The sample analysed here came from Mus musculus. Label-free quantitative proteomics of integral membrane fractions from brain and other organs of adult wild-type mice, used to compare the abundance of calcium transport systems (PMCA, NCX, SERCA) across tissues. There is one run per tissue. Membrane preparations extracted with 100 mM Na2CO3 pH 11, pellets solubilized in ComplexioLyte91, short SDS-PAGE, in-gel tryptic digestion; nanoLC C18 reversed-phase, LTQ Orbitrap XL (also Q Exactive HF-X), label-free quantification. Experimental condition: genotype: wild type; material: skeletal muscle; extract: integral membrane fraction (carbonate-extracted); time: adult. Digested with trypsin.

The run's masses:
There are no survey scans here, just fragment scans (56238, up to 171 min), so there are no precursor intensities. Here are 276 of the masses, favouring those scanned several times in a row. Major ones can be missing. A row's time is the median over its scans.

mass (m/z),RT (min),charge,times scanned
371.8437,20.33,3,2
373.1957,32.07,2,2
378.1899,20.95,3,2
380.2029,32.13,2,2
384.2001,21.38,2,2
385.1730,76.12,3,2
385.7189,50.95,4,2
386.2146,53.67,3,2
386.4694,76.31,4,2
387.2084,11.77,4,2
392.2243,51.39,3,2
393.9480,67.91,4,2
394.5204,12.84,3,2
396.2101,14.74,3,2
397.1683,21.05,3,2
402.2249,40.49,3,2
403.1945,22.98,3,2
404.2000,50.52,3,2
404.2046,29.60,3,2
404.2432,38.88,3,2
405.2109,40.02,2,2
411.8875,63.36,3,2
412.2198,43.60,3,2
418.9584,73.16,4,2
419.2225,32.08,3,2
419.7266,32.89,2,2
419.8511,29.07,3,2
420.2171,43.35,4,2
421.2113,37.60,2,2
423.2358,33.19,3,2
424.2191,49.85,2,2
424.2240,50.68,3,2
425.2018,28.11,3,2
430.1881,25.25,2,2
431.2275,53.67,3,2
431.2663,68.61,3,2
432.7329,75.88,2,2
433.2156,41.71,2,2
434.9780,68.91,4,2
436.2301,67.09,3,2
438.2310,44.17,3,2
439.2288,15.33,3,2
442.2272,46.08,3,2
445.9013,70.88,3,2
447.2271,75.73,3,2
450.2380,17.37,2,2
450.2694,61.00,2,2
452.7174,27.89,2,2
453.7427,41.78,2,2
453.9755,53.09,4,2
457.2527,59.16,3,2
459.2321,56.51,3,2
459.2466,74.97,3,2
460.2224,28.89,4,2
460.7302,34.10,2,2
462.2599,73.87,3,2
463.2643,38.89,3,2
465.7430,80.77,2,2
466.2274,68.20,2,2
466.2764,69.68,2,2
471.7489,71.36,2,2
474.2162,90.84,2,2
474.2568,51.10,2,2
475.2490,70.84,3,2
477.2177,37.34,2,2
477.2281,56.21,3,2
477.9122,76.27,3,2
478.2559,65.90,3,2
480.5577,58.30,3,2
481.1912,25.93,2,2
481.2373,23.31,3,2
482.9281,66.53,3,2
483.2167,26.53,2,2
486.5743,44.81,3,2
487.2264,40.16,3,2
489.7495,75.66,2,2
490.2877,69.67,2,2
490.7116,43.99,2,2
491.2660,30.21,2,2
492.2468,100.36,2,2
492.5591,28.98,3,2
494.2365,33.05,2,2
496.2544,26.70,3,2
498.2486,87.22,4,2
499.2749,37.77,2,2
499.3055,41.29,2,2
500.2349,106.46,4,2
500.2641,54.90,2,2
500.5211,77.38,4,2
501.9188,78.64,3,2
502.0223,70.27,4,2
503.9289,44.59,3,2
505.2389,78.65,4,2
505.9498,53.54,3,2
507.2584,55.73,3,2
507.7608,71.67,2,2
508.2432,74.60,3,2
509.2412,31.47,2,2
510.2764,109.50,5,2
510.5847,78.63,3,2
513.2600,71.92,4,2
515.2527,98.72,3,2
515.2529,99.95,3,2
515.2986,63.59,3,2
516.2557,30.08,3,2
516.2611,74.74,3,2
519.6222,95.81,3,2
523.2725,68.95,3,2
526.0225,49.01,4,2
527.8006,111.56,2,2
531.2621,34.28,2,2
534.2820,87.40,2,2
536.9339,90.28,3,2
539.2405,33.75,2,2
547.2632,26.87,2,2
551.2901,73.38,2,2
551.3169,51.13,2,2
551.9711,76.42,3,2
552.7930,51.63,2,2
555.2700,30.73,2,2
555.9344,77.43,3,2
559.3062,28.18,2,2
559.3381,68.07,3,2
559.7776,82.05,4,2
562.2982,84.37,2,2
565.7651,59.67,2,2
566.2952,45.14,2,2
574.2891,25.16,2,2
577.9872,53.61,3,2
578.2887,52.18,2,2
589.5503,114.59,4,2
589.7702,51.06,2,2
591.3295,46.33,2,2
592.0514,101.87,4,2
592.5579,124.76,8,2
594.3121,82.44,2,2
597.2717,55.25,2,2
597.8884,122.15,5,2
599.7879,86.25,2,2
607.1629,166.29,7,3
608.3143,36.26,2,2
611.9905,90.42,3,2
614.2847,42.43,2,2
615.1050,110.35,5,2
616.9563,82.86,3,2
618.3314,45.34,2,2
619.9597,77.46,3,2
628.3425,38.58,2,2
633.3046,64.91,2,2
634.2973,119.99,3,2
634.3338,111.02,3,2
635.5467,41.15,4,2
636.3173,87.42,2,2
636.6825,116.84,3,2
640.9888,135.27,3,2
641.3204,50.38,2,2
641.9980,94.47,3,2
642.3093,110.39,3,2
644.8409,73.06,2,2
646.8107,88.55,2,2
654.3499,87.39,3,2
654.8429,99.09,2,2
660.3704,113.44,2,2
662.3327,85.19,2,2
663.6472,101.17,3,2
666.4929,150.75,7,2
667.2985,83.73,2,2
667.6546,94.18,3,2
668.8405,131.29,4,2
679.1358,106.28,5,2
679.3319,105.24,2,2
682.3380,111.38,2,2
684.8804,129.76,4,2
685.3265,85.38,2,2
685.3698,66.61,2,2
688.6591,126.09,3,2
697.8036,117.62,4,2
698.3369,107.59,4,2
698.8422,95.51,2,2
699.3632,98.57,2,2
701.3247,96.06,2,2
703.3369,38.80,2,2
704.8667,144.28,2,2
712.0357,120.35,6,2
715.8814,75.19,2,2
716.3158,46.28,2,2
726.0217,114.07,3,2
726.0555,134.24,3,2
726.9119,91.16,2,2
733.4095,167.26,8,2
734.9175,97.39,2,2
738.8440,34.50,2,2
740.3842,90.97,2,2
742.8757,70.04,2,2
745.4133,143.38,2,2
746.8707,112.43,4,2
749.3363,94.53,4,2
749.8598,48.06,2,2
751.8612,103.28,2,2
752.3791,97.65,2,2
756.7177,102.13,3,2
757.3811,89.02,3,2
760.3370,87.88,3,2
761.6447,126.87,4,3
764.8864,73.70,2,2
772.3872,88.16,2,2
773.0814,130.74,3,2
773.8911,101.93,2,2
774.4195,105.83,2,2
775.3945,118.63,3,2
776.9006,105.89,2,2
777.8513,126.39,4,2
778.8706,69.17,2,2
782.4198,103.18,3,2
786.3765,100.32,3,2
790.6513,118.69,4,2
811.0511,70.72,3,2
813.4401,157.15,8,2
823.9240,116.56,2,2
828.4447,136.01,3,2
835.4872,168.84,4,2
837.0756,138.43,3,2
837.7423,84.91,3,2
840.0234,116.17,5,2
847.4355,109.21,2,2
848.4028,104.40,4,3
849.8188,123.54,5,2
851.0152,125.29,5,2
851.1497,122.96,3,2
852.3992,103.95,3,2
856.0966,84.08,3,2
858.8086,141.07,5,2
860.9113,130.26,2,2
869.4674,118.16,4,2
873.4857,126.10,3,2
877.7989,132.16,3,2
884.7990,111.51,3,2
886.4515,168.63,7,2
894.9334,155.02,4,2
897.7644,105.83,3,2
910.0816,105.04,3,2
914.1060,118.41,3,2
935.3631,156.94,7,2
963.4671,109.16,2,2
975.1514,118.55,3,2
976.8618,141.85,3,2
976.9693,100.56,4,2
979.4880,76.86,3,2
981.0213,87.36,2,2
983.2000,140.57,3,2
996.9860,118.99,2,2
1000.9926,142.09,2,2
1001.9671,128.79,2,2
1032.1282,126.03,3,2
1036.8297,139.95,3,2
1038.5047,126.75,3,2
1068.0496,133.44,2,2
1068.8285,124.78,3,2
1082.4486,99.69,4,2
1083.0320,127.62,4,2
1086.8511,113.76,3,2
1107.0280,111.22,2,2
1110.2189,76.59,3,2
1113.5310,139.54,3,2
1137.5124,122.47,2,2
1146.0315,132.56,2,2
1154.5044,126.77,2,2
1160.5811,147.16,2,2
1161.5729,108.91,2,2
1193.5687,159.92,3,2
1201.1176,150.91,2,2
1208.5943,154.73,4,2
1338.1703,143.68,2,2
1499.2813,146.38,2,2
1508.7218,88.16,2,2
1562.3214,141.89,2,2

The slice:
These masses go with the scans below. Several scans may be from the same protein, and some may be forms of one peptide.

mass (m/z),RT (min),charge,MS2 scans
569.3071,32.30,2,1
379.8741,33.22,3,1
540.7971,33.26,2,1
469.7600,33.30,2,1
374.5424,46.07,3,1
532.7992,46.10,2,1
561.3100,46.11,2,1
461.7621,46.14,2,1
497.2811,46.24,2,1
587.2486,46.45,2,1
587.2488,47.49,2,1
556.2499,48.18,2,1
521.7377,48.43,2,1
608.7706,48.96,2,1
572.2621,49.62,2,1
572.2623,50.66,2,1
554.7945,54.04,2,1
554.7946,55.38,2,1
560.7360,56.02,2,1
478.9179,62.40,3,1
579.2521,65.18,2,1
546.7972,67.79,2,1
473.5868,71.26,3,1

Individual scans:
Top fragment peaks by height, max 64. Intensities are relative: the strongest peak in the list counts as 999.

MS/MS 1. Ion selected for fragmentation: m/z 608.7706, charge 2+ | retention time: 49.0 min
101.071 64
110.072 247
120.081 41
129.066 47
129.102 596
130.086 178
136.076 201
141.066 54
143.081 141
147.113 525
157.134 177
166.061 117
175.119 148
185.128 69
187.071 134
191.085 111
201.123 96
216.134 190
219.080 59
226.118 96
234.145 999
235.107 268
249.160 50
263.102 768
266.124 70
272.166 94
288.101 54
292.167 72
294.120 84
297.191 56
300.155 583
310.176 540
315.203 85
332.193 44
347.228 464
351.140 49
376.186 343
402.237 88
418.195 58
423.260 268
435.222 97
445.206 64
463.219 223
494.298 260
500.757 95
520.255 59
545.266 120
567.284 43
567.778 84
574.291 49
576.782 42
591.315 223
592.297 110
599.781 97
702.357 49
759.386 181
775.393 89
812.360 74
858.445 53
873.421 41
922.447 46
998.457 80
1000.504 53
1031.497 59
Explained peaks:
mz,ion
234.145,y_2
402.237,y_4
812.360,y_7
998.457,y_9
219.080,b_2
216.134,y_2-H2O
288.101,b_3-H2O
191.085,a_2
136.076,Y immonium
Top candidate: SMSVYC[Carbamidomethyl]SPAKS - 0.50
From: Sarcoplasmic/endoplasmic reticulum calcium ATPase 1 (Atp2a1, Q8R429), if the peptide is right

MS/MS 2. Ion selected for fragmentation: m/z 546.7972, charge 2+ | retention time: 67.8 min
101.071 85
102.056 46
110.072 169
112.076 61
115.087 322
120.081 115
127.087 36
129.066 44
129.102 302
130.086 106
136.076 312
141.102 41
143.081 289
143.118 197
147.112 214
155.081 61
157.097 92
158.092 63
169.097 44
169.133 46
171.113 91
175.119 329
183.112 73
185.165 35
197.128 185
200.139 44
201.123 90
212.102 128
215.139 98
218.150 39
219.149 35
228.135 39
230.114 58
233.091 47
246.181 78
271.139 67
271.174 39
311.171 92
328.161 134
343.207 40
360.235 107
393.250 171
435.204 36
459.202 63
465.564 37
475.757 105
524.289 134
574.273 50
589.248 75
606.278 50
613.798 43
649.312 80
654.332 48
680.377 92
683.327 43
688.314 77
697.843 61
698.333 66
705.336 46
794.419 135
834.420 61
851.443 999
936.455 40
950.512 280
Explained peaks:
mz,ion
147.112,y_1
246.181,y_2
393.250,y_3
524.289,y_4
680.377,y_5
794.419,y_6
851.443,y_7
950.512,y_8
475.757,y_8++
143.081,b_2
129.102,y_1-H2O
130.086,y_1-NH3
834.420,y_7-NH3
115.087,a_2
143.118,internal AV-CO
157.097,internal VG
171.113,internal AV
228.135,internal AVG
271.139,internal NK[Formyl]
328.161,internal GNK[Formyl]
435.204,internal K[Formyl]MF
459.202,internal GNK[Formyl]M
120.081,F immonium
Top candidate: AAVGNK[Formyl]MFVK - 0.90
From: Sarcoplasmic/endoplasmic reticulum calcium ATPase 1 (Atp2a1, Q8R429)

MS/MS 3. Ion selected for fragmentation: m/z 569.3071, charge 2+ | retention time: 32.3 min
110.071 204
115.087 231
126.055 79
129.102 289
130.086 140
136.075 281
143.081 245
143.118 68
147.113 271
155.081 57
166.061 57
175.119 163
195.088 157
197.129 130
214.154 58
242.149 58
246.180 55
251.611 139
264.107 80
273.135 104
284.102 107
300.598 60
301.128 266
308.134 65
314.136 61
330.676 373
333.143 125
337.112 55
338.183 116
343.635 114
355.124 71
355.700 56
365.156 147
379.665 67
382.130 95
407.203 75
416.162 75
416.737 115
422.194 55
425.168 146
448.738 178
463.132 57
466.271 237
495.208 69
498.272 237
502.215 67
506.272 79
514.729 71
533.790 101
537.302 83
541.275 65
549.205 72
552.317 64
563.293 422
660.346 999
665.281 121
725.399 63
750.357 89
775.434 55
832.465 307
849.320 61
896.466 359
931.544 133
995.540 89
Against scan 2, this peptide measures about 45.02 Da heavier. Recurring here: that scan's b_2, y_1 and y_2. Shifted by that mass, divided by the ion's charge: that scan's y_5 to 725.399, y_7 to 896.466, y_8 to 995.540, y_8++ to 498.272.
Explained peaks:
mz,ion
147.113,y_1
246.180,y_2
725.399,y_5
896.466,y_7
448.738,y_7++
995.540,y_8
498.272,y_8++
533.790,y_9++
143.081,b_2
242.149,b_3
129.102,y_1-H2O
130.086,y_1-NH3
832.465,y_7-CH4SO
416.737,y_7-CH4SO++
466.271,y_8-CH4SO++
115.087,a_2
214.154,a_3
Top candidate: AAVGNK[Carbamidomethyl]M[Oxidation]FVK - 0.75
From: Sarcoplasmic/endoplasmic reticulum calcium ATPase 1 (Atp2a1, Q8R429), if the peptide is right

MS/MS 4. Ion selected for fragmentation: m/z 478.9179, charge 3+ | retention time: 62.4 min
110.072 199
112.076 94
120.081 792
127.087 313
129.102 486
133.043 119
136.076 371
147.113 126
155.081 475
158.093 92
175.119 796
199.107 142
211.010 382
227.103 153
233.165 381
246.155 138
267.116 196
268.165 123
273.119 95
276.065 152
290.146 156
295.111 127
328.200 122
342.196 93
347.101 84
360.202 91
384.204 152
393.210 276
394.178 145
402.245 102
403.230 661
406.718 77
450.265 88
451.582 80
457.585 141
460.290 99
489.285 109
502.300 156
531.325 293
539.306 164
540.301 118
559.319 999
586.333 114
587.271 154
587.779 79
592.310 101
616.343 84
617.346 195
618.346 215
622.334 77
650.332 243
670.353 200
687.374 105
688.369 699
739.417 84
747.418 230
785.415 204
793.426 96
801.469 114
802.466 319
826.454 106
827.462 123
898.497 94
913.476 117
Explained peaks:
mz,ion
175.119,y_1
290.146,y_2
403.230,y_3
502.300,y_4
559.319,y_5
688.369,y_6
785.415,y_7
393.210,y_7++
913.476,y_9
295.111,b_2
394.178,b_3
650.332,b_6
158.093,y_1-NH3
273.119,y_2-NH3
670.353,y_6-H2O
384.204,y_7-H2O++
586.333,b_6-CH4SO
267.116,a_2
622.334,a_6
457.585,precursor-CH4SO+++
199.107,internal PE-CO
227.103,internal PE
120.081,F immonium
Top candidate: M[Oxidation]FVKGAPEGVIDR - 0.99
From: Sarcoplasmic/endoplasmic reticulum calcium ATPase 1 (Atp2a1, Q8R429) (or a close relative)
Probably co-isolated: FIC[Carbamidomethyl]DASSLHQVR, 3+, precursor 478.24. Ions: y_3 402.245, y_4 539.306, y_6 739.417, y_7 826.454

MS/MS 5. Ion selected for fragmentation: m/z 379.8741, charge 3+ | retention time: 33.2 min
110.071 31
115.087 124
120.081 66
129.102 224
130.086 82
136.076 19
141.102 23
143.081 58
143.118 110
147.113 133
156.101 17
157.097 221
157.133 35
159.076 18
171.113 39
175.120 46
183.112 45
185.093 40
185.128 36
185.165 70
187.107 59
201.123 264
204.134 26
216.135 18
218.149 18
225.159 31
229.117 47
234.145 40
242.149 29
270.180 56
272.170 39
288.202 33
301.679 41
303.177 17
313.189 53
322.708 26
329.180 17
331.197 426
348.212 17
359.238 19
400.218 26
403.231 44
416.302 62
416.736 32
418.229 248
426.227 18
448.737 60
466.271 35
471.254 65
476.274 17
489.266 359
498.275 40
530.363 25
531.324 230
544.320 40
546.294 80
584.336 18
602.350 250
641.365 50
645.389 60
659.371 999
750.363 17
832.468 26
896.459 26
Explained peaks: no assignments
Top candidate: unassigned

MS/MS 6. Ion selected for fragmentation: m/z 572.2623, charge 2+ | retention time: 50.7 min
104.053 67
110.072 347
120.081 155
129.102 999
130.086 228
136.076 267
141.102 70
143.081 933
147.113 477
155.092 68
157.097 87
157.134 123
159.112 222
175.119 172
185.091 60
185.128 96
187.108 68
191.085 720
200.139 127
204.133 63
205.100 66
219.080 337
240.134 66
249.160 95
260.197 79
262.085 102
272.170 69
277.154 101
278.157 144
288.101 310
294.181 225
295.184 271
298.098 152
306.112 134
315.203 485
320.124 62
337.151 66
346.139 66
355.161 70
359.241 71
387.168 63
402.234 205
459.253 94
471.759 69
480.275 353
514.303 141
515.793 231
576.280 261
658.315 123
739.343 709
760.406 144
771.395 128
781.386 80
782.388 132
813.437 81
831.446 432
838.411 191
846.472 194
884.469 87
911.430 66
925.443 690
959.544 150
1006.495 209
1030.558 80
Explained peaks:
mz,ion
147.113,y_1
315.203,y_3
402.234,y_4
576.280,y_5
739.343,y_6
838.411,y_7
925.443,y_8
219.080,b_2
306.112,b_3
129.102,y_1-H2O
130.086,y_1-NH3
200.139,y_2-H2O
288.101,b_3-H2O
387.168,b_4-H2O
191.085,a_2
104.053,M immonium
136.076,Y immonium
Top candidate: SMSVYC[Propionamide]SPAK - 0.90
From: Sarcoplasmic/endoplasmic reticulum calcium ATPase 1 (Atp2a1, Q8R429)

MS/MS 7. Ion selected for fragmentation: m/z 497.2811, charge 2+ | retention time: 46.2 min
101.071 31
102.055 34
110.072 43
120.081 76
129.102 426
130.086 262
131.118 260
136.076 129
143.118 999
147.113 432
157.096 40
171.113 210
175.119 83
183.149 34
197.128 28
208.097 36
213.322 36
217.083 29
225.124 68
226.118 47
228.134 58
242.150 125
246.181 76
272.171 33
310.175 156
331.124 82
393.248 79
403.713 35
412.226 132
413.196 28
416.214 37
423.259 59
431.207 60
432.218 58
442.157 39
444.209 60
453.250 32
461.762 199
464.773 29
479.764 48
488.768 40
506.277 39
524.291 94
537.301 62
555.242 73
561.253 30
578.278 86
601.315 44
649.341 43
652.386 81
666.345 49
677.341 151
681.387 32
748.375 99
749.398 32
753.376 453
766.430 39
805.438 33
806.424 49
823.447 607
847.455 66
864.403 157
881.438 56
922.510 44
Compared with scan 2, this peptide measures about 99.03 Da lighter. Recurring here: scan 2's y_1, y_2, y_3 and y_4.
Explained peaks:
mz,ion
147.113,y_1
246.181,y_2
393.248,y_3
524.291,y_4
652.386,y_5
766.430,y_6
823.447,y_7
412.226,y_7++
922.510,y_8
461.762,y_8++
171.113,b_2
228.134,b_3
601.315,b_6
748.375,b_7
847.455,b_8
129.102,y_1-H2O
130.086,y_1-NH3
506.277,y_4-H2O
749.398,y_6-NH3
806.424,y_7-NH3
403.713,y_7-NH3++
453.250,b_5-NH3
143.118,a_2
488.768,precursor-NH3++
157.096,internal VG
431.207,internal GNKM
120.081,F immonium
Top candidate: AVGNKMFVK - 0.99
From: Sarcoplasmic/endoplasmic reticulum calcium ATPase 1 (Atp2a1, Q8R429)

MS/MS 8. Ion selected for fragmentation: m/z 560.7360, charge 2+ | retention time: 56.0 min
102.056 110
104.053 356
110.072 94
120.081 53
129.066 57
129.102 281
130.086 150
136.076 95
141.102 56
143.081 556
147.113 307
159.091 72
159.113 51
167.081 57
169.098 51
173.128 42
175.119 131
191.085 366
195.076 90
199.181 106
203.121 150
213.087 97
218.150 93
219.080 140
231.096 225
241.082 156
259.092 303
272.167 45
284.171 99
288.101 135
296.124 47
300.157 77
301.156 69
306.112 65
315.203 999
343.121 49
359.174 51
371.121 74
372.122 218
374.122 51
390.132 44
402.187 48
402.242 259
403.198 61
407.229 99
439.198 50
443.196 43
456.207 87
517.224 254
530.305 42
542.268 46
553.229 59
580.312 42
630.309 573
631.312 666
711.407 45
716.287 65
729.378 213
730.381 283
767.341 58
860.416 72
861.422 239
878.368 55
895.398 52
Compared with scan 6, this peptide measures about 23.05 Da lighter. Shared peaks include that scan's b_2, b_3, y_1 and y_3. Moved by the same mass: scan 6's y_5 to 553.229, y_6 to 716.287.
Explained peaks:
mz,ion
147.113,y_1
218.150,y_2
315.203,y_3
553.229,y_5
716.287,y_6
517.224,y_9++
219.080,b_2
306.112,b_3
129.102,y_1-H2O
130.086,y_1-NH3
288.101,b_3-H2O
191.085,a_2
104.053,M immonium
136.076,Y immonium
Top candidate: SMSVYC[Trioxidation]SPAK - 0.90
From: Sarcoplasmic/endoplasmic reticulum calcium ATPase 1 (Atp2a1, Q8R429)

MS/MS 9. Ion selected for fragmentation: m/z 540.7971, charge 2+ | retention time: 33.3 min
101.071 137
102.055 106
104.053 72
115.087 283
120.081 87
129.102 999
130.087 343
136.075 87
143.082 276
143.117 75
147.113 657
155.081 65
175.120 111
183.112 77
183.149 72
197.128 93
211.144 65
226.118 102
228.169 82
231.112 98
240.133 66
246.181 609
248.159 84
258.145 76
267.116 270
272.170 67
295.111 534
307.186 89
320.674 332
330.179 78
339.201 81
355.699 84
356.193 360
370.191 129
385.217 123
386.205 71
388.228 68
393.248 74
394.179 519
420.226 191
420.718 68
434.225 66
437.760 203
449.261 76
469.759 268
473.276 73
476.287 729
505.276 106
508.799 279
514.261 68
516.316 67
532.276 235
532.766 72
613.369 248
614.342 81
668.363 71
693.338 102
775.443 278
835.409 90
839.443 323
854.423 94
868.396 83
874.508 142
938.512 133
Compared with scan 2, this peptide measures about 12.00 Da lighter. Recurring here: that scan's b_2, y_1, y_2 and y_3. Moved by the same mass, divided by the ion's charge: scan 2's y_7 to 839.443, y_8 to 938.512, y_8++ to 469.759.
Explained peaks:
mz,ion
147.113,y_1
246.181,y_2
393.248,y_3
839.443,y_7
420.226,y_7++
938.512,y_8
469.759,y_8++
505.276,y_9++
143.082,b_2
835.409,b_8
129.102,y_1-H2O
130.087,y_1-NH3
228.169,y_2-H2O
476.287,y_4-CH4SO
775.443,y_7-CH4SO
388.228,y_7-CH4SO++
874.508,y_8-CH4SO
437.760,y_8-CH4SO++
473.276,y_9-CH4SO++
115.087,a_2
508.799,precursor-CH4SO++
394.179,internal M[Oxidation]FV
104.053,M immonium
120.081,F immonium
Top candidate: AAVGNKM[Oxidation]FVK - 0.99
From: Sarcoplasmic/endoplasmic reticulum calcium ATPase 1 (Atp2a1, Q8R429)

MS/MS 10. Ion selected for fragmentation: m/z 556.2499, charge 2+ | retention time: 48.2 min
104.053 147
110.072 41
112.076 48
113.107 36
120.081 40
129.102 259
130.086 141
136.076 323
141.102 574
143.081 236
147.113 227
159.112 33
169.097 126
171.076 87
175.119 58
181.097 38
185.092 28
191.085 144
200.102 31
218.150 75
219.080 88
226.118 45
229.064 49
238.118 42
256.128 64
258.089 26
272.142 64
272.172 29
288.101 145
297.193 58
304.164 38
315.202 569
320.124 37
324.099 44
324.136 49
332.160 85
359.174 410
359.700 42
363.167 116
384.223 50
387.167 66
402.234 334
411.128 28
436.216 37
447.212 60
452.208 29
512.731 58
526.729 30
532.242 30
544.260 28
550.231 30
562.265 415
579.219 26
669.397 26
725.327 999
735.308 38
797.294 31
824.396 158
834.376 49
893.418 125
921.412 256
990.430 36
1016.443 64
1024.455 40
Relative to scan 8, this peptide measures about 8.97 Da lighter. Recurring here: that scan's b_2, y_1, y_2 and y_3. Shifted by that mass, divided by the ion's charge: scan 8's y_9++ to 512.731.
Explained peaks:
mz,ion
147.113,y_1
218.150,y_2
315.202,y_3
402.234,y_4
562.265,y_5
725.327,y_6
363.167,y_6++
824.396,y_7
893.418,y_8
447.212,y_8++
1024.455,y_9
512.731,y_9++
219.080,b_2
288.101,b_3
387.167,b_4
550.231,b_5
797.294,b_7
129.102,y_1-H2O
130.086,y_1-NH3
297.193,y_3-H2O
384.223,y_4-H2O
191.085,a_2
359.174,a_4
141.102,internal S[Dehydrated]V-CO
169.097,internal S[Dehydrated]V
185.092,internal SP
238.118,internal SPA-H2O
256.128,internal SPA
324.099,internal YC[Carbamidomethyl]
332.160,internal S[Dehydrated]VY
104.053,M immonium
136.076,Y immonium
Top candidate: SMS[Dehydrated]VYC[Carbamidomethyl]SPAK - 0.90
From: Sarcoplasmic/endoplasmic reticulum calcium ATPase 1 (Atp2a1, Q8R429)

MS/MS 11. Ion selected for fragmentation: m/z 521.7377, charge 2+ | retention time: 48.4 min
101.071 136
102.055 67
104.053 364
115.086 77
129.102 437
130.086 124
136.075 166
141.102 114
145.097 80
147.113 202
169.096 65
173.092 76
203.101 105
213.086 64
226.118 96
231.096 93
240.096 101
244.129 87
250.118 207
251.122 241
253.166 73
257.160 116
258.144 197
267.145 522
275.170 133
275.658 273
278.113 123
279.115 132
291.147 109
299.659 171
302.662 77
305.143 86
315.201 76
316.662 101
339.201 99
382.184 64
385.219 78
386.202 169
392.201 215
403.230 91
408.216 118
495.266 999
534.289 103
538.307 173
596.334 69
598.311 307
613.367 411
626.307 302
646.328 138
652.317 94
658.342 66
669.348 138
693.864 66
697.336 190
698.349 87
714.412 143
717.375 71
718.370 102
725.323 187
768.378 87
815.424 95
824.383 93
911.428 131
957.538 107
Against scan 10, the neutral mass is about 69.02 Da lighter. The peaks in common include scan 10's y_1, y_3, y_6 and y_7.
Explained peaks:
mz,ion
147.113,y_1
315.201,y_3
725.323,y_6
824.383,y_7
911.428,y_8
129.102,y_1-H2O
130.086,y_1-NH3
104.053,M immonium
136.075,Y immonium
Top candidate: MSVYC[Carbamidomethyl]SPAK - 0.85
From: Sarcoplasmic/endoplasmic reticulum calcium ATPase 1 (Atp2a1, Q8R429)

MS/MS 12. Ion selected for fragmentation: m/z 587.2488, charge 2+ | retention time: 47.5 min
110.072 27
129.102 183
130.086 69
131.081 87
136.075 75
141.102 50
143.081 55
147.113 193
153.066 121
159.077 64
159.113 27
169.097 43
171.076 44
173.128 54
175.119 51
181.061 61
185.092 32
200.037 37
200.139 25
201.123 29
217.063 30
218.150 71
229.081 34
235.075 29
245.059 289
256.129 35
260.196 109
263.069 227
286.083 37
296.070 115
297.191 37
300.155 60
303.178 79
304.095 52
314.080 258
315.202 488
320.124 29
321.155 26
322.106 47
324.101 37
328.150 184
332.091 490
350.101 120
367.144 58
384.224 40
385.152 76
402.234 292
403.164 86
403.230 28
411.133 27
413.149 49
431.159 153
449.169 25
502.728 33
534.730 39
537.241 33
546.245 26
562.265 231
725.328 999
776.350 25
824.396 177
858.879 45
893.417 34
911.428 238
Against scan 6, the neutral mass is about 29.97 Da heavier. Shared peaks include scan 6's y_1, y_3 and y_4.
Explained peaks:
mz,ion
147.113,y_1
218.150,y_2
315.202,y_3
402.234,y_4
562.265,y_5
725.328,y_6
824.396,y_7
911.428,y_8
263.069,b_2
350.101,b_3
449.169,b_4
129.102,y_1-H2O
130.086,y_1-NH3
200.139,y_2-H2O
201.123,y_2-NH3
297.191,y_3-H2O
384.224,y_4-H2O
893.417,y_8-H2O
245.059,b_2-H2O
332.091,b_3-H2O
431.159,b_4-H2O
235.075,a_2
322.106,a_3
141.102,internal PA-CO
169.097,internal PA
185.092,internal SP
256.129,internal SPA
324.101,internal YC[Carbamidomethyl]
411.133,internal YC[Carbamidomethyl]S
136.075,Y immonium
Top candidate: [Formyl]-SM[Oxidation]SVYC[Carbamidomethyl]SPAK - 0.85
From: Sarcoplasmic/endoplasmic reticulum calcium ATPase 1 (Atp2a1, Q8R429)

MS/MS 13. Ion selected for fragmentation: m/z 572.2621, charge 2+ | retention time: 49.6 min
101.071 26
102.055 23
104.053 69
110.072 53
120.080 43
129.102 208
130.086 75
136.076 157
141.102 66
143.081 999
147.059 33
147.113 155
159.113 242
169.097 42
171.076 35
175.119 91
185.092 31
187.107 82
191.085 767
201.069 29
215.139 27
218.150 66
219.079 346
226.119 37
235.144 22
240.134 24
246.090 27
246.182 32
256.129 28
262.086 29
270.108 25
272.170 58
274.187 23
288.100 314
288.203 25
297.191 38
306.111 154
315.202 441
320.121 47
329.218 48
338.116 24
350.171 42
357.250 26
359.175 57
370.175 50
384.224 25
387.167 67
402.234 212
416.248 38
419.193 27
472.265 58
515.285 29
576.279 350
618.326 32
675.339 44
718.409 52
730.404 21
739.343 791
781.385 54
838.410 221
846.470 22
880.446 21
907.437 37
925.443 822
The same precursor as scan 6. The peaks in common include that scan's b_3, y_1, y_3, y_4, y_5, y_6, y_7 and y_8.
Explained peaks:
mz,ion
147.113,y_1
218.150,y_2
315.202,y_3
402.234,y_4
576.279,y_5
739.343,y_6
370.175,y_6++
838.410,y_7
925.443,y_8
219.079,b_2
306.111,b_3
129.102,y_1-H2O
130.086,y_1-NH3
297.191,y_3-H2O
384.224,y_4-H2O
907.437,y_8-H2O
201.069,b_2-H2O
288.100,b_3-H2O
387.167,b_4-H2O
191.085,a_2
141.102,internal PA-CO
159.113,internal SV-CO
169.097,internal PA
185.092,internal SP
187.107,internal SV
256.129,internal SPA
262.086,internal C[Propionamide]S
338.116,internal YC[Propionamide]
350.171,internal SVY
104.053,M immonium
136.076,Y immonium
Top candidate: SMSVYC[Propionamide]SPAK - 0.90
From: Sarcoplasmic/endoplasmic reticulum calcium ATPase 1 (Atp2a1, Q8R429)

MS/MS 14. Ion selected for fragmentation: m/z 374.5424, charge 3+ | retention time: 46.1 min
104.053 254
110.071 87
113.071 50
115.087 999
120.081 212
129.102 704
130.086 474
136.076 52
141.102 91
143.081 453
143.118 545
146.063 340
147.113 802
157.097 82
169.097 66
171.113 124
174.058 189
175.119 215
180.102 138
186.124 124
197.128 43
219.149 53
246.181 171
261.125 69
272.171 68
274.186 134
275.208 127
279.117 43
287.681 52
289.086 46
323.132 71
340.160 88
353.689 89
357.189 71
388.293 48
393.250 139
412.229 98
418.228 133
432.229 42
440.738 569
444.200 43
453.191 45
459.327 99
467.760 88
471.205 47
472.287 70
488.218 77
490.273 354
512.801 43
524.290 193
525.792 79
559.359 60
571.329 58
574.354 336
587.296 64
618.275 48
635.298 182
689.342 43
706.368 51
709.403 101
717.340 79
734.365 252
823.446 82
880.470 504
Against scan 2, this peptide measures about 29.03 Da heavier. The peaks in common include that scan's b_2, y_1, y_2, y_3 and y_4. Moved by the same mass, divided by the ion's charge: scan 2's y_5 to 709.403, y_6 to 823.446, y_7 to 880.470, y_8++ to 490.273.
Explained peaks:
mz,ion
147.113,y_1
246.181,y_2
393.250,y_3
197.128,y_3++
524.290,y_4
709.403,y_5
823.446,y_6
412.229,y_6++
880.470,y_7
440.738,y_7++
490.273,y_8++
525.792,y_9++
143.081,b_2
129.102,y_1-H2O
130.086,y_1-NH3
432.229,y_7-NH3++
115.087,a_2
143.118,internal AV-CO
157.097,internal VG
171.113,internal AV
279.117,internal MF
357.189,internal GNK[Carbamidomethyl]
104.053,M immonium
120.081,F immonium
Top candidate: AAVGNK[Carbamidomethyl]MFVK - 0.75
From: Sarcoplasmic/endoplasmic reticulum calcium ATPase 1 (Atp2a1, Q8R429), if the peptide is right

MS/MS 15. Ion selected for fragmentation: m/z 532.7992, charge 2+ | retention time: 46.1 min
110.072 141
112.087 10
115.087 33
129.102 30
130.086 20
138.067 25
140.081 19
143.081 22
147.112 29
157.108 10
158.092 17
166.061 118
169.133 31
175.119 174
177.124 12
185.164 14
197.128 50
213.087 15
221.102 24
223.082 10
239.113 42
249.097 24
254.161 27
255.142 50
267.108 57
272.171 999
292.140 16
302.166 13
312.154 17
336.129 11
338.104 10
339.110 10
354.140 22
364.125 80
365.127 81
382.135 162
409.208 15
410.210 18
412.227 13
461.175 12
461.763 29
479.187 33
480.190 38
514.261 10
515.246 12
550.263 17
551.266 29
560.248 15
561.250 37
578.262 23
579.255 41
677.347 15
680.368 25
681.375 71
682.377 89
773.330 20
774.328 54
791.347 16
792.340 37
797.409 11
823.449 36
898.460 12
Against scan 9, the neutral mass is about 16.00 Da lighter. Recurring here: that scan's b_2 and y_1. Moved by the same mass, divided by the ion's charge: that scan's y_7 to 823.449, y_7++ to 412.227, y_8++ to 461.763.
Explained peaks:
mz,ion
147.112,y_1
823.449,y_7
412.227,y_7++
461.763,y_8++
143.081,b_2
410.210,b_8++
129.102,y_1-H2O
130.086,y_1-NH3
115.087,a_2
Top candidate: AAVGNKMFVK - 0.90
From: Sarcoplasmic/endoplasmic reticulum calcium ATPase 1 (Atp2a1, Q8R429)

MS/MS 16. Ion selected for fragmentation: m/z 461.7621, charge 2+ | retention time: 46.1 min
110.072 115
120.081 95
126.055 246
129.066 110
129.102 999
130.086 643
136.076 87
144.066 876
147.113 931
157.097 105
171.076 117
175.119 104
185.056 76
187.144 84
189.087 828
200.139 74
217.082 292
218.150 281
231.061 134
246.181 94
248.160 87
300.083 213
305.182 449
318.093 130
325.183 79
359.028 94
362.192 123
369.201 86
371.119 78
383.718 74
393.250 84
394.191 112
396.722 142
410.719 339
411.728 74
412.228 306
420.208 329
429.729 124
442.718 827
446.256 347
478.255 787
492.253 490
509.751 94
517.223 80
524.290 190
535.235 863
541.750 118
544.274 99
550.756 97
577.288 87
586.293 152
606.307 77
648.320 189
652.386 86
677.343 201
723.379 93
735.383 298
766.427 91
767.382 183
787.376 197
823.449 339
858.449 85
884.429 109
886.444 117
Against scan 7, the neutral mass is about 71.04 Da lighter. The peaks in common include scan 7's y_1, y_2, y_3, y_4, y_5, y_6, y_7 and y_7++. Moved by the same mass: that scan's b_3 to 157.097 (b_2 here), b_7 to 677.343 (b_6 here).
Explained peaks:
mz,ion
147.113,y_1
246.181,y_2
393.250,y_3
524.290,y_4
652.386,y_5
766.427,y_6
383.718,y_6++
823.449,y_7
412.228,y_7++
157.097,b_2
677.343,b_6
130.086,y_1-NH3
129.102,a_2
120.081,F immonium
Top candidate: VGNKMFVK - 0.99
From: Sarcoplasmic/endoplasmic reticulum calcium ATPase 1 (Atp2a1, Q8R429)

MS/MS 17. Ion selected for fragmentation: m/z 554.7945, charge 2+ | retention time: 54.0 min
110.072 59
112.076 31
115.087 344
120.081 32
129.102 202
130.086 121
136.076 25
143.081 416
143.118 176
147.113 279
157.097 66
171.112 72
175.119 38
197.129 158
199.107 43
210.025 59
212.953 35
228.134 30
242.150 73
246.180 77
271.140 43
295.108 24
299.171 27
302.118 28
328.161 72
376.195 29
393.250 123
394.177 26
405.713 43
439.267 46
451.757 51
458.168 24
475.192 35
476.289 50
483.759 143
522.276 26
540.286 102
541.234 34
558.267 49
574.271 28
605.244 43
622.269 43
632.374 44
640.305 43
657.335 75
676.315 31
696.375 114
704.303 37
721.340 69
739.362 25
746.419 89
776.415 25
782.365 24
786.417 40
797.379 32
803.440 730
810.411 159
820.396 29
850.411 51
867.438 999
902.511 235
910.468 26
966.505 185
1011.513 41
Against scan 2, this peptide measures about 15.99 Da heavier. Recurring here: scan 2's b_2, y_1, y_2 and y_3. Moved by the same mass: that scan's y_4 to 540.286, y_5 to 696.375, y_6 to 810.411, y_7 to 867.438, y_8 to 966.505.
Explained peaks:
mz,ion
147.113,y_1
246.180,y_2
393.250,y_3
540.286,y_4
696.375,y_5
810.411,y_6
405.713,y_6++
867.438,y_7
966.505,y_8
483.759,y_8++
143.081,b_2
242.150,b_3
299.171,b_4
129.102,y_1-H2O
130.086,y_1-NH3
476.289,y_4-CH4SO
522.276,y_4-H2O
632.374,y_5-CH4SO
746.419,y_6-CH4SO
803.440,y_7-CH4SO
850.411,y_7-NH3
902.511,y_8-CH4SO
451.757,y_8-CH4SO++
115.087,a_2
143.118,internal AV-CO
157.097,internal VG
171.112,internal AV
228.134,internal AVG
271.140,internal NK[Formyl]
295.108,internal M[Oxidation]F
328.161,internal GNK[Formyl]
394.177,internal M[Oxidation]FV
120.081,F immonium
Top candidate: AAVGNK[Formyl]M[Oxidation]FVK - 0.90
From: Sarcoplasmic/endoplasmic reticulum calcium ATPase 1 (Atp2a1, Q8R429)

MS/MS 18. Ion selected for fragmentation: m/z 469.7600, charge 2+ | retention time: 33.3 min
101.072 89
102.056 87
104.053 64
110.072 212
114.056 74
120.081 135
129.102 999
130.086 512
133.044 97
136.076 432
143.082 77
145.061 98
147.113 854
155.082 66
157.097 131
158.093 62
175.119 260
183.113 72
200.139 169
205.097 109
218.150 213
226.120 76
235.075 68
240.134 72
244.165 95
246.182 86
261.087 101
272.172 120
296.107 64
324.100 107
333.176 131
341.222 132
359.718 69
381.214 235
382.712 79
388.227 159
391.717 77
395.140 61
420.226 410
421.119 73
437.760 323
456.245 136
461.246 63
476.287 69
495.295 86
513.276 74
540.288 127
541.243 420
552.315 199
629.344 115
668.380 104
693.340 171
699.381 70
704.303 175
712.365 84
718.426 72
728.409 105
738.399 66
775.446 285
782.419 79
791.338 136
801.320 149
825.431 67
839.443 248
Relative to scan 16, this peptide measures about 16.00 Da heavier. Shared peaks include that scan's b_2, y_1 and y_2. Moved by the same mass, divided by the ion's charge: that scan's b_6 to 693.340, y_4 to 540.288, y_5 to 668.380, y_6 to 782.419, y_6++ to 391.717.
Explained peaks:
mz,ion
147.113,y_1
246.182,y_2
540.288,y_4
668.380,y_5
782.419,y_6
391.717,y_6++
839.443,y_7
420.226,y_7++
157.097,b_2
693.340,b_6
130.086,y_1-NH3
476.287,y_4-CH4SO
718.426,y_6-CH4SO
359.718,y_6-CH4SO++
775.446,y_7-CH4SO
388.227,y_7-CH4SO++
629.344,b_6-CH4SO
728.409,b_7-CH4SO
129.102,a_2
437.760,precursor-CH4SO++
461.246,precursor-NH3++
104.053,M immonium
120.081,F immonium
Top candidate: VGNKM[Oxidation]FVK - 0.99
From: Sarcoplasmic/endoplasmic reticulum calcium ATPase 1 (Atp2a1, Q8R429)

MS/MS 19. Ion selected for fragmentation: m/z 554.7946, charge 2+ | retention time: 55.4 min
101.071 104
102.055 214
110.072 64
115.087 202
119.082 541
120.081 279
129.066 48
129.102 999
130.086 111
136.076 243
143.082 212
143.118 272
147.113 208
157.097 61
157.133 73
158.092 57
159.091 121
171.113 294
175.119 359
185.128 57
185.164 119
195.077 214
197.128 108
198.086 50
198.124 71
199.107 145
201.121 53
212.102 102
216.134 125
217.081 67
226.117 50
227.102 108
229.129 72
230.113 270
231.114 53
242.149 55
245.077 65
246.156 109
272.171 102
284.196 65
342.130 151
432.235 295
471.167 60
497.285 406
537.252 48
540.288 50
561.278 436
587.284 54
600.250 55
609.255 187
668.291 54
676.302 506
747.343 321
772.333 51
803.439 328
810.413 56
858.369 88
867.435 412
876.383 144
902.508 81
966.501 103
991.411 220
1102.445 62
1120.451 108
Same precursor as scan 17. The peaks in common include that scan's b_2, b_3, y_1, y_4, y_6, y_7 and y_8.
Explained peaks:
mz,ion
147.113,y_1
540.288,y_4
810.413,y_6
867.435,y_7
966.501,y_8
143.082,b_2
242.149,b_3
129.102,y_1-H2O
130.086,y_1-NH3
803.439,y_7-CH4SO
902.508,y_8-CH4SO
115.087,a_2
120.081,F immonium
Top candidate: AAVGNK[Formyl]M[Oxidation]FVK - 0.75
From: Sarcoplasmic/endoplasmic reticulum calcium ATPase 1 (Atp2a1, Q8R429), if the peptide is right

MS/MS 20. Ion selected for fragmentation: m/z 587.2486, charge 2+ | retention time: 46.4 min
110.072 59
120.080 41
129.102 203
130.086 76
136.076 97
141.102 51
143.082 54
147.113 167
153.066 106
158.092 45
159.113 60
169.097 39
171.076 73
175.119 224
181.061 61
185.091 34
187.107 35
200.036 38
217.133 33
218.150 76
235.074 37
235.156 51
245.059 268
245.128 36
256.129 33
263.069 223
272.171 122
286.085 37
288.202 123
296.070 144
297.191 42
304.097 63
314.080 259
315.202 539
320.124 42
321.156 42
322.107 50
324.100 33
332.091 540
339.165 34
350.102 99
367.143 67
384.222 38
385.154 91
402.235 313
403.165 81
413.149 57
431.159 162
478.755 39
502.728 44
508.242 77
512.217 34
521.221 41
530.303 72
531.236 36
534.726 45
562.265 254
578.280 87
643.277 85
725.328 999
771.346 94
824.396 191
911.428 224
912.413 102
The same precursor as scan 12. The peaks in common include scan 12's y_1, y_2, y_3, y_4, y_5, y_6, y_7 and y_8.
Explained peaks:
mz,ion
147.113,y_1
218.150,y_2
315.202,y_3
402.235,y_4
562.265,y_5
725.328,y_6
824.396,y_7
911.428,y_8
263.069,b_2
350.102,b_3
129.102,y_1-H2O
130.086,y_1-NH3
297.191,y_3-H2O
384.222,y_4-H2O
521.221,y_9-NH3++
245.059,b_2-H2O
332.091,b_3-H2O
431.159,b_4-H2O
235.074,a_2
322.107,a_3
141.102,internal PA-CO
159.113,internal SV-CO
169.097,internal PA
185.091,internal SP
187.107,internal SV
256.129,internal SPA
324.100,internal YC[Carbamidomethyl]
136.076,Y immonium
Top candidate: [Formyl]-SM[Oxidation]SVYC[Carbamidomethyl]SPAK - 0.85
From: Sarcoplasmic/endoplasmic reticulum calcium ATPase 1 (Atp2a1, Q8R429)

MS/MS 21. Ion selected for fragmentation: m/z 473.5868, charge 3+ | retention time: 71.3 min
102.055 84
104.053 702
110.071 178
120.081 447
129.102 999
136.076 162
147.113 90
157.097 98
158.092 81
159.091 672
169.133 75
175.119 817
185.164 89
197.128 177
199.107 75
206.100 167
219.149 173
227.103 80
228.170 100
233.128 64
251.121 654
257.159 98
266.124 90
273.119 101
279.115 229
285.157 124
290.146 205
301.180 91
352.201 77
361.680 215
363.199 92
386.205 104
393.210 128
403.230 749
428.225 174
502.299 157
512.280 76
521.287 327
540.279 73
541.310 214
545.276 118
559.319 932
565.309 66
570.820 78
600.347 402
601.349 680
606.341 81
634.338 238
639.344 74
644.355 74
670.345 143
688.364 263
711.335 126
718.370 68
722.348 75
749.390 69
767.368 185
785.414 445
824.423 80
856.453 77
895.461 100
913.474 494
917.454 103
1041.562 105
Against scan 4, this peptide measures about 15.99 Da lighter. The peaks in common include scan 4's y_2, y_3, y_4, y_5, y_6, y_7, y_7++ and y_9. Moved by the same mass: scan 4's b_2 to 279.115, b_6 to 634.338.
Explained peaks:
mz,ion
175.119,y_1
290.146,y_2
403.230,y_3
502.299,y_4
559.319,y_5
688.364,y_6
785.414,y_7
393.210,y_7++
856.453,y_8
913.474,y_9
1041.562,y_10
521.287,y_10++
570.820,y_11++
644.355,y_12++
279.115,b_2
634.338,b_6
917.454,b_9
565.309,b_11++
158.092,y_1-NH3
273.119,y_2-NH3
386.205,y_3-NH3
541.310,y_5-H2O
670.345,y_6-H2O
895.461,y_9-H2O
512.280,y_10-H2O++
251.121,a_2
606.341,a_6
129.102,internal GV-CO
157.097,internal GV
199.107,internal PE-CO
227.103,internal PE
228.170,internal VK
257.159,internal KGA
102.055,E immonium
104.053,M immonium
120.081,F immonium
Top candidate: MFVKGAPEGVIDR - 0.99
From: Sarcoplasmic/endoplasmic reticulum calcium ATPase 1 (Atp2a1, Q8R429) (or a close relative)

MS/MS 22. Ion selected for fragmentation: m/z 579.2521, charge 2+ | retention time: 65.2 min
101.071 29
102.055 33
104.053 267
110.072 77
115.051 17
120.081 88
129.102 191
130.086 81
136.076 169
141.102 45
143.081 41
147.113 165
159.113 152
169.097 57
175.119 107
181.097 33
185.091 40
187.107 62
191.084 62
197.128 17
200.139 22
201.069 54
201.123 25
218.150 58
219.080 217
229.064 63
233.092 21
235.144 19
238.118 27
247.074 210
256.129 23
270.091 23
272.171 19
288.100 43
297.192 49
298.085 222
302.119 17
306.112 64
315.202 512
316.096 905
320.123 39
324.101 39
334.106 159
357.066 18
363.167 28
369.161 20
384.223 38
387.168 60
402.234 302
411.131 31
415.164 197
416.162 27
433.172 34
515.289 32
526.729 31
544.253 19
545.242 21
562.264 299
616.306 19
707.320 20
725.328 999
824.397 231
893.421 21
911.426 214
Compared with scan 20, this peptide measures about 15.99 Da lighter. Recurring here: scan 20's y_1, y_2, y_3, y_4, y_5, y_6, y_7 and y_8. Moved by the same mass: that scan's b_2 to 247.074, b_3 to 334.106.
Explained peaks:
mz,ion
147.113,y_1
218.150,y_2
315.202,y_3
402.234,y_4
562.264,y_5
725.328,y_6
363.167,y_6++
824.397,y_7
911.426,y_8
247.074,b_2
334.106,b_3
433.172,b_4
129.102,y_1-H2O
130.086,y_1-NH3
200.139,y_2-H2O
201.123,y_2-NH3
297.192,y_3-H2O
384.223,y_4-H2O
544.253,y_5-H2O
545.242,y_5-NH3
707.320,y_6-H2O
893.421,y_8-H2O
229.064,b_2-H2O
316.096,b_3-H2O
415.164,b_4-H2O
219.080,a_2
306.112,a_3
141.102,internal PA-CO
159.113,internal SV-CO
169.097,internal PA
185.091,internal SP
187.107,internal SV
238.118,internal SPA-H2O
256.129,internal SPA
324.101,internal YC[Carbamidomethyl]
411.131,internal YC[Carbamidomethyl]S
416.162,internal C[Carbamidomethyl]SPA
104.053,M immonium
136.076,Y immonium
Top candidate: [Formyl]-SMSVYC[Carbamidomethyl]SPAK - 0.85 or S[Formyl]MSVYC[Carbamidomethyl]SPAK - 0.05
Too few site-determining ions to place the modification firmly.
From: Sarcoplasmic/endoplasmic reticulum calcium ATPase 1 (Atp2a1, Q8R429)

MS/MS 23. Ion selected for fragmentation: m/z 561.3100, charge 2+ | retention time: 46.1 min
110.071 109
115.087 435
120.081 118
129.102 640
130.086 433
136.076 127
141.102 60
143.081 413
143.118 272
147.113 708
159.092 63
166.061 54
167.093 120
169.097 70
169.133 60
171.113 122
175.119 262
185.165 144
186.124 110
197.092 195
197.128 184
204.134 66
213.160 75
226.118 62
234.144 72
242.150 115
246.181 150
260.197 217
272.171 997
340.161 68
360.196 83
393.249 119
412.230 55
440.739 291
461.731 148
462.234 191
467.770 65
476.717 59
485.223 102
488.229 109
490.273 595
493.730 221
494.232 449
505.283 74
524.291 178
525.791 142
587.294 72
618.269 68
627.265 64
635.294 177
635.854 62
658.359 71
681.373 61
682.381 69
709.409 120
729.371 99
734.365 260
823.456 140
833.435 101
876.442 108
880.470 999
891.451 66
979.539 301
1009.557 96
Against scan 15, this peptide measures about 57.02 Da heavier. Shared peaks include scan 15's b_2 and y_1. Shifted by that mass, divided by the ion's charge: scan 15's y_7 to 880.470, y_7++ to 440.739, y_8++ to 490.273.
Explained peaks:
mz,ion
147.113,y_1
246.181,y_2
393.249,y_3
524.291,y_4
709.409,y_5
823.456,y_6
412.230,y_6++
880.470,y_7
440.739,y_7++
979.539,y_8
490.273,y_8++
525.791,y_9++
143.081,b_2
242.150,b_3
729.371,b_7
876.442,b_8
129.102,y_1-H2O
130.086,y_1-NH3
115.087,a_2
143.118,internal AV-CO
171.113,internal AV
488.229,internal GNK[Carbamidomethyl]M
120.081,F immonium
Top candidate: AAVGNK[Carbamidomethyl]MFVK - 0.75
From: Sarcoplasmic/endoplasmic reticulum calcium ATPase 1 (Atp2a1, Q8R429), if the peptide is right

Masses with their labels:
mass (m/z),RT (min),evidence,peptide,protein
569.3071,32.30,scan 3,AAVGNK[Carbamidomethyl]M[Oxidation]FVK (uncertain),"Atp2a1, if the peptide is right"
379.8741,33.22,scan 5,not assigned,-
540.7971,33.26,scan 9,AAVGNKM[Oxidation]FVK,Atp2a1
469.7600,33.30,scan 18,VGNKM[Oxidation]FVK,Atp2a1
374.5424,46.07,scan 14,AAVGNK[Carbamidomethyl]MFVK (uncertain),"Atp2a1, if the peptide is right"
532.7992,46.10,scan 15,AAVGNKMFVK,Atp2a1
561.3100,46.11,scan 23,AAVGNK[Carbamidomethyl]MFVK (uncertain),"Atp2a1, if the peptide is right"
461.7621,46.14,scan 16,VGNKMFVK,Atp2a1
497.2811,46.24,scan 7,AVGNKMFVK,Atp2a1
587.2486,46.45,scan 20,[Formyl]-SM[Oxidation]SVYC[Carbamidomethyl]SPAK,Atp2a1
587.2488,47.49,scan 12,[Formyl]-SM[Oxidation]SVYC[Carbamidomethyl]SPAK,Atp2a1
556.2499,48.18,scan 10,SMS[Dehydrated]VYC[Carbamidomethyl]SPAK,Atp2a1
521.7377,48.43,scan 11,MSVYC[Carbamidomethyl]SPAK,Atp2a1
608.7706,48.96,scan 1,SMSVYC[Carbamidomethyl]SPAKS (uncertain),"Atp2a1, if the peptide is right"
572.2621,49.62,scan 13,SMSVYC[Propionamide]SPAK,Atp2a1
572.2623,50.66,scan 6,SMSVYC[Propionamide]SPAK,Atp2a1
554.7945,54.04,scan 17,AAVGNK[Formyl]M[Oxidation]FVK,Atp2a1
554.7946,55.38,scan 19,AAVGNK[Formyl]M[Oxidation]FVK (uncertain),"Atp2a1, if the peptide is right"
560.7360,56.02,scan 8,SMSVYC[Trioxidation]SPAK,Atp2a1
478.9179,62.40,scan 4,M[Oxidation]FVKGAPEGVIDR,Atp2a1 (or a close relative)
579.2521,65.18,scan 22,[Formyl]-SMSVYC[Carbamidomethyl]SPAK (site uncertain),Atp2a1
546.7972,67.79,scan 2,AAVGNK[Formyl]MFVK,Atp2a1
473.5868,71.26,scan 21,MFVKGAPEGVIDR,Atp2a1 (or a close relative)

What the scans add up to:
- Scans 2, 4, 6, 7, 8, 9, 10, 11, 12, 13, 15, 16, 17, 18, 20, 21 and 22: 6 peptides of Sarcoplasmic/endoplasmic reticulum calcium ATPase 1 (Atp2a1, Q8R429). These scans cover residues 493-502 and 506-524 of its 994 residues. 1 of the peptides could also come from a close relative. Scans 1, 3, 14, 19 and 23 may belong here too.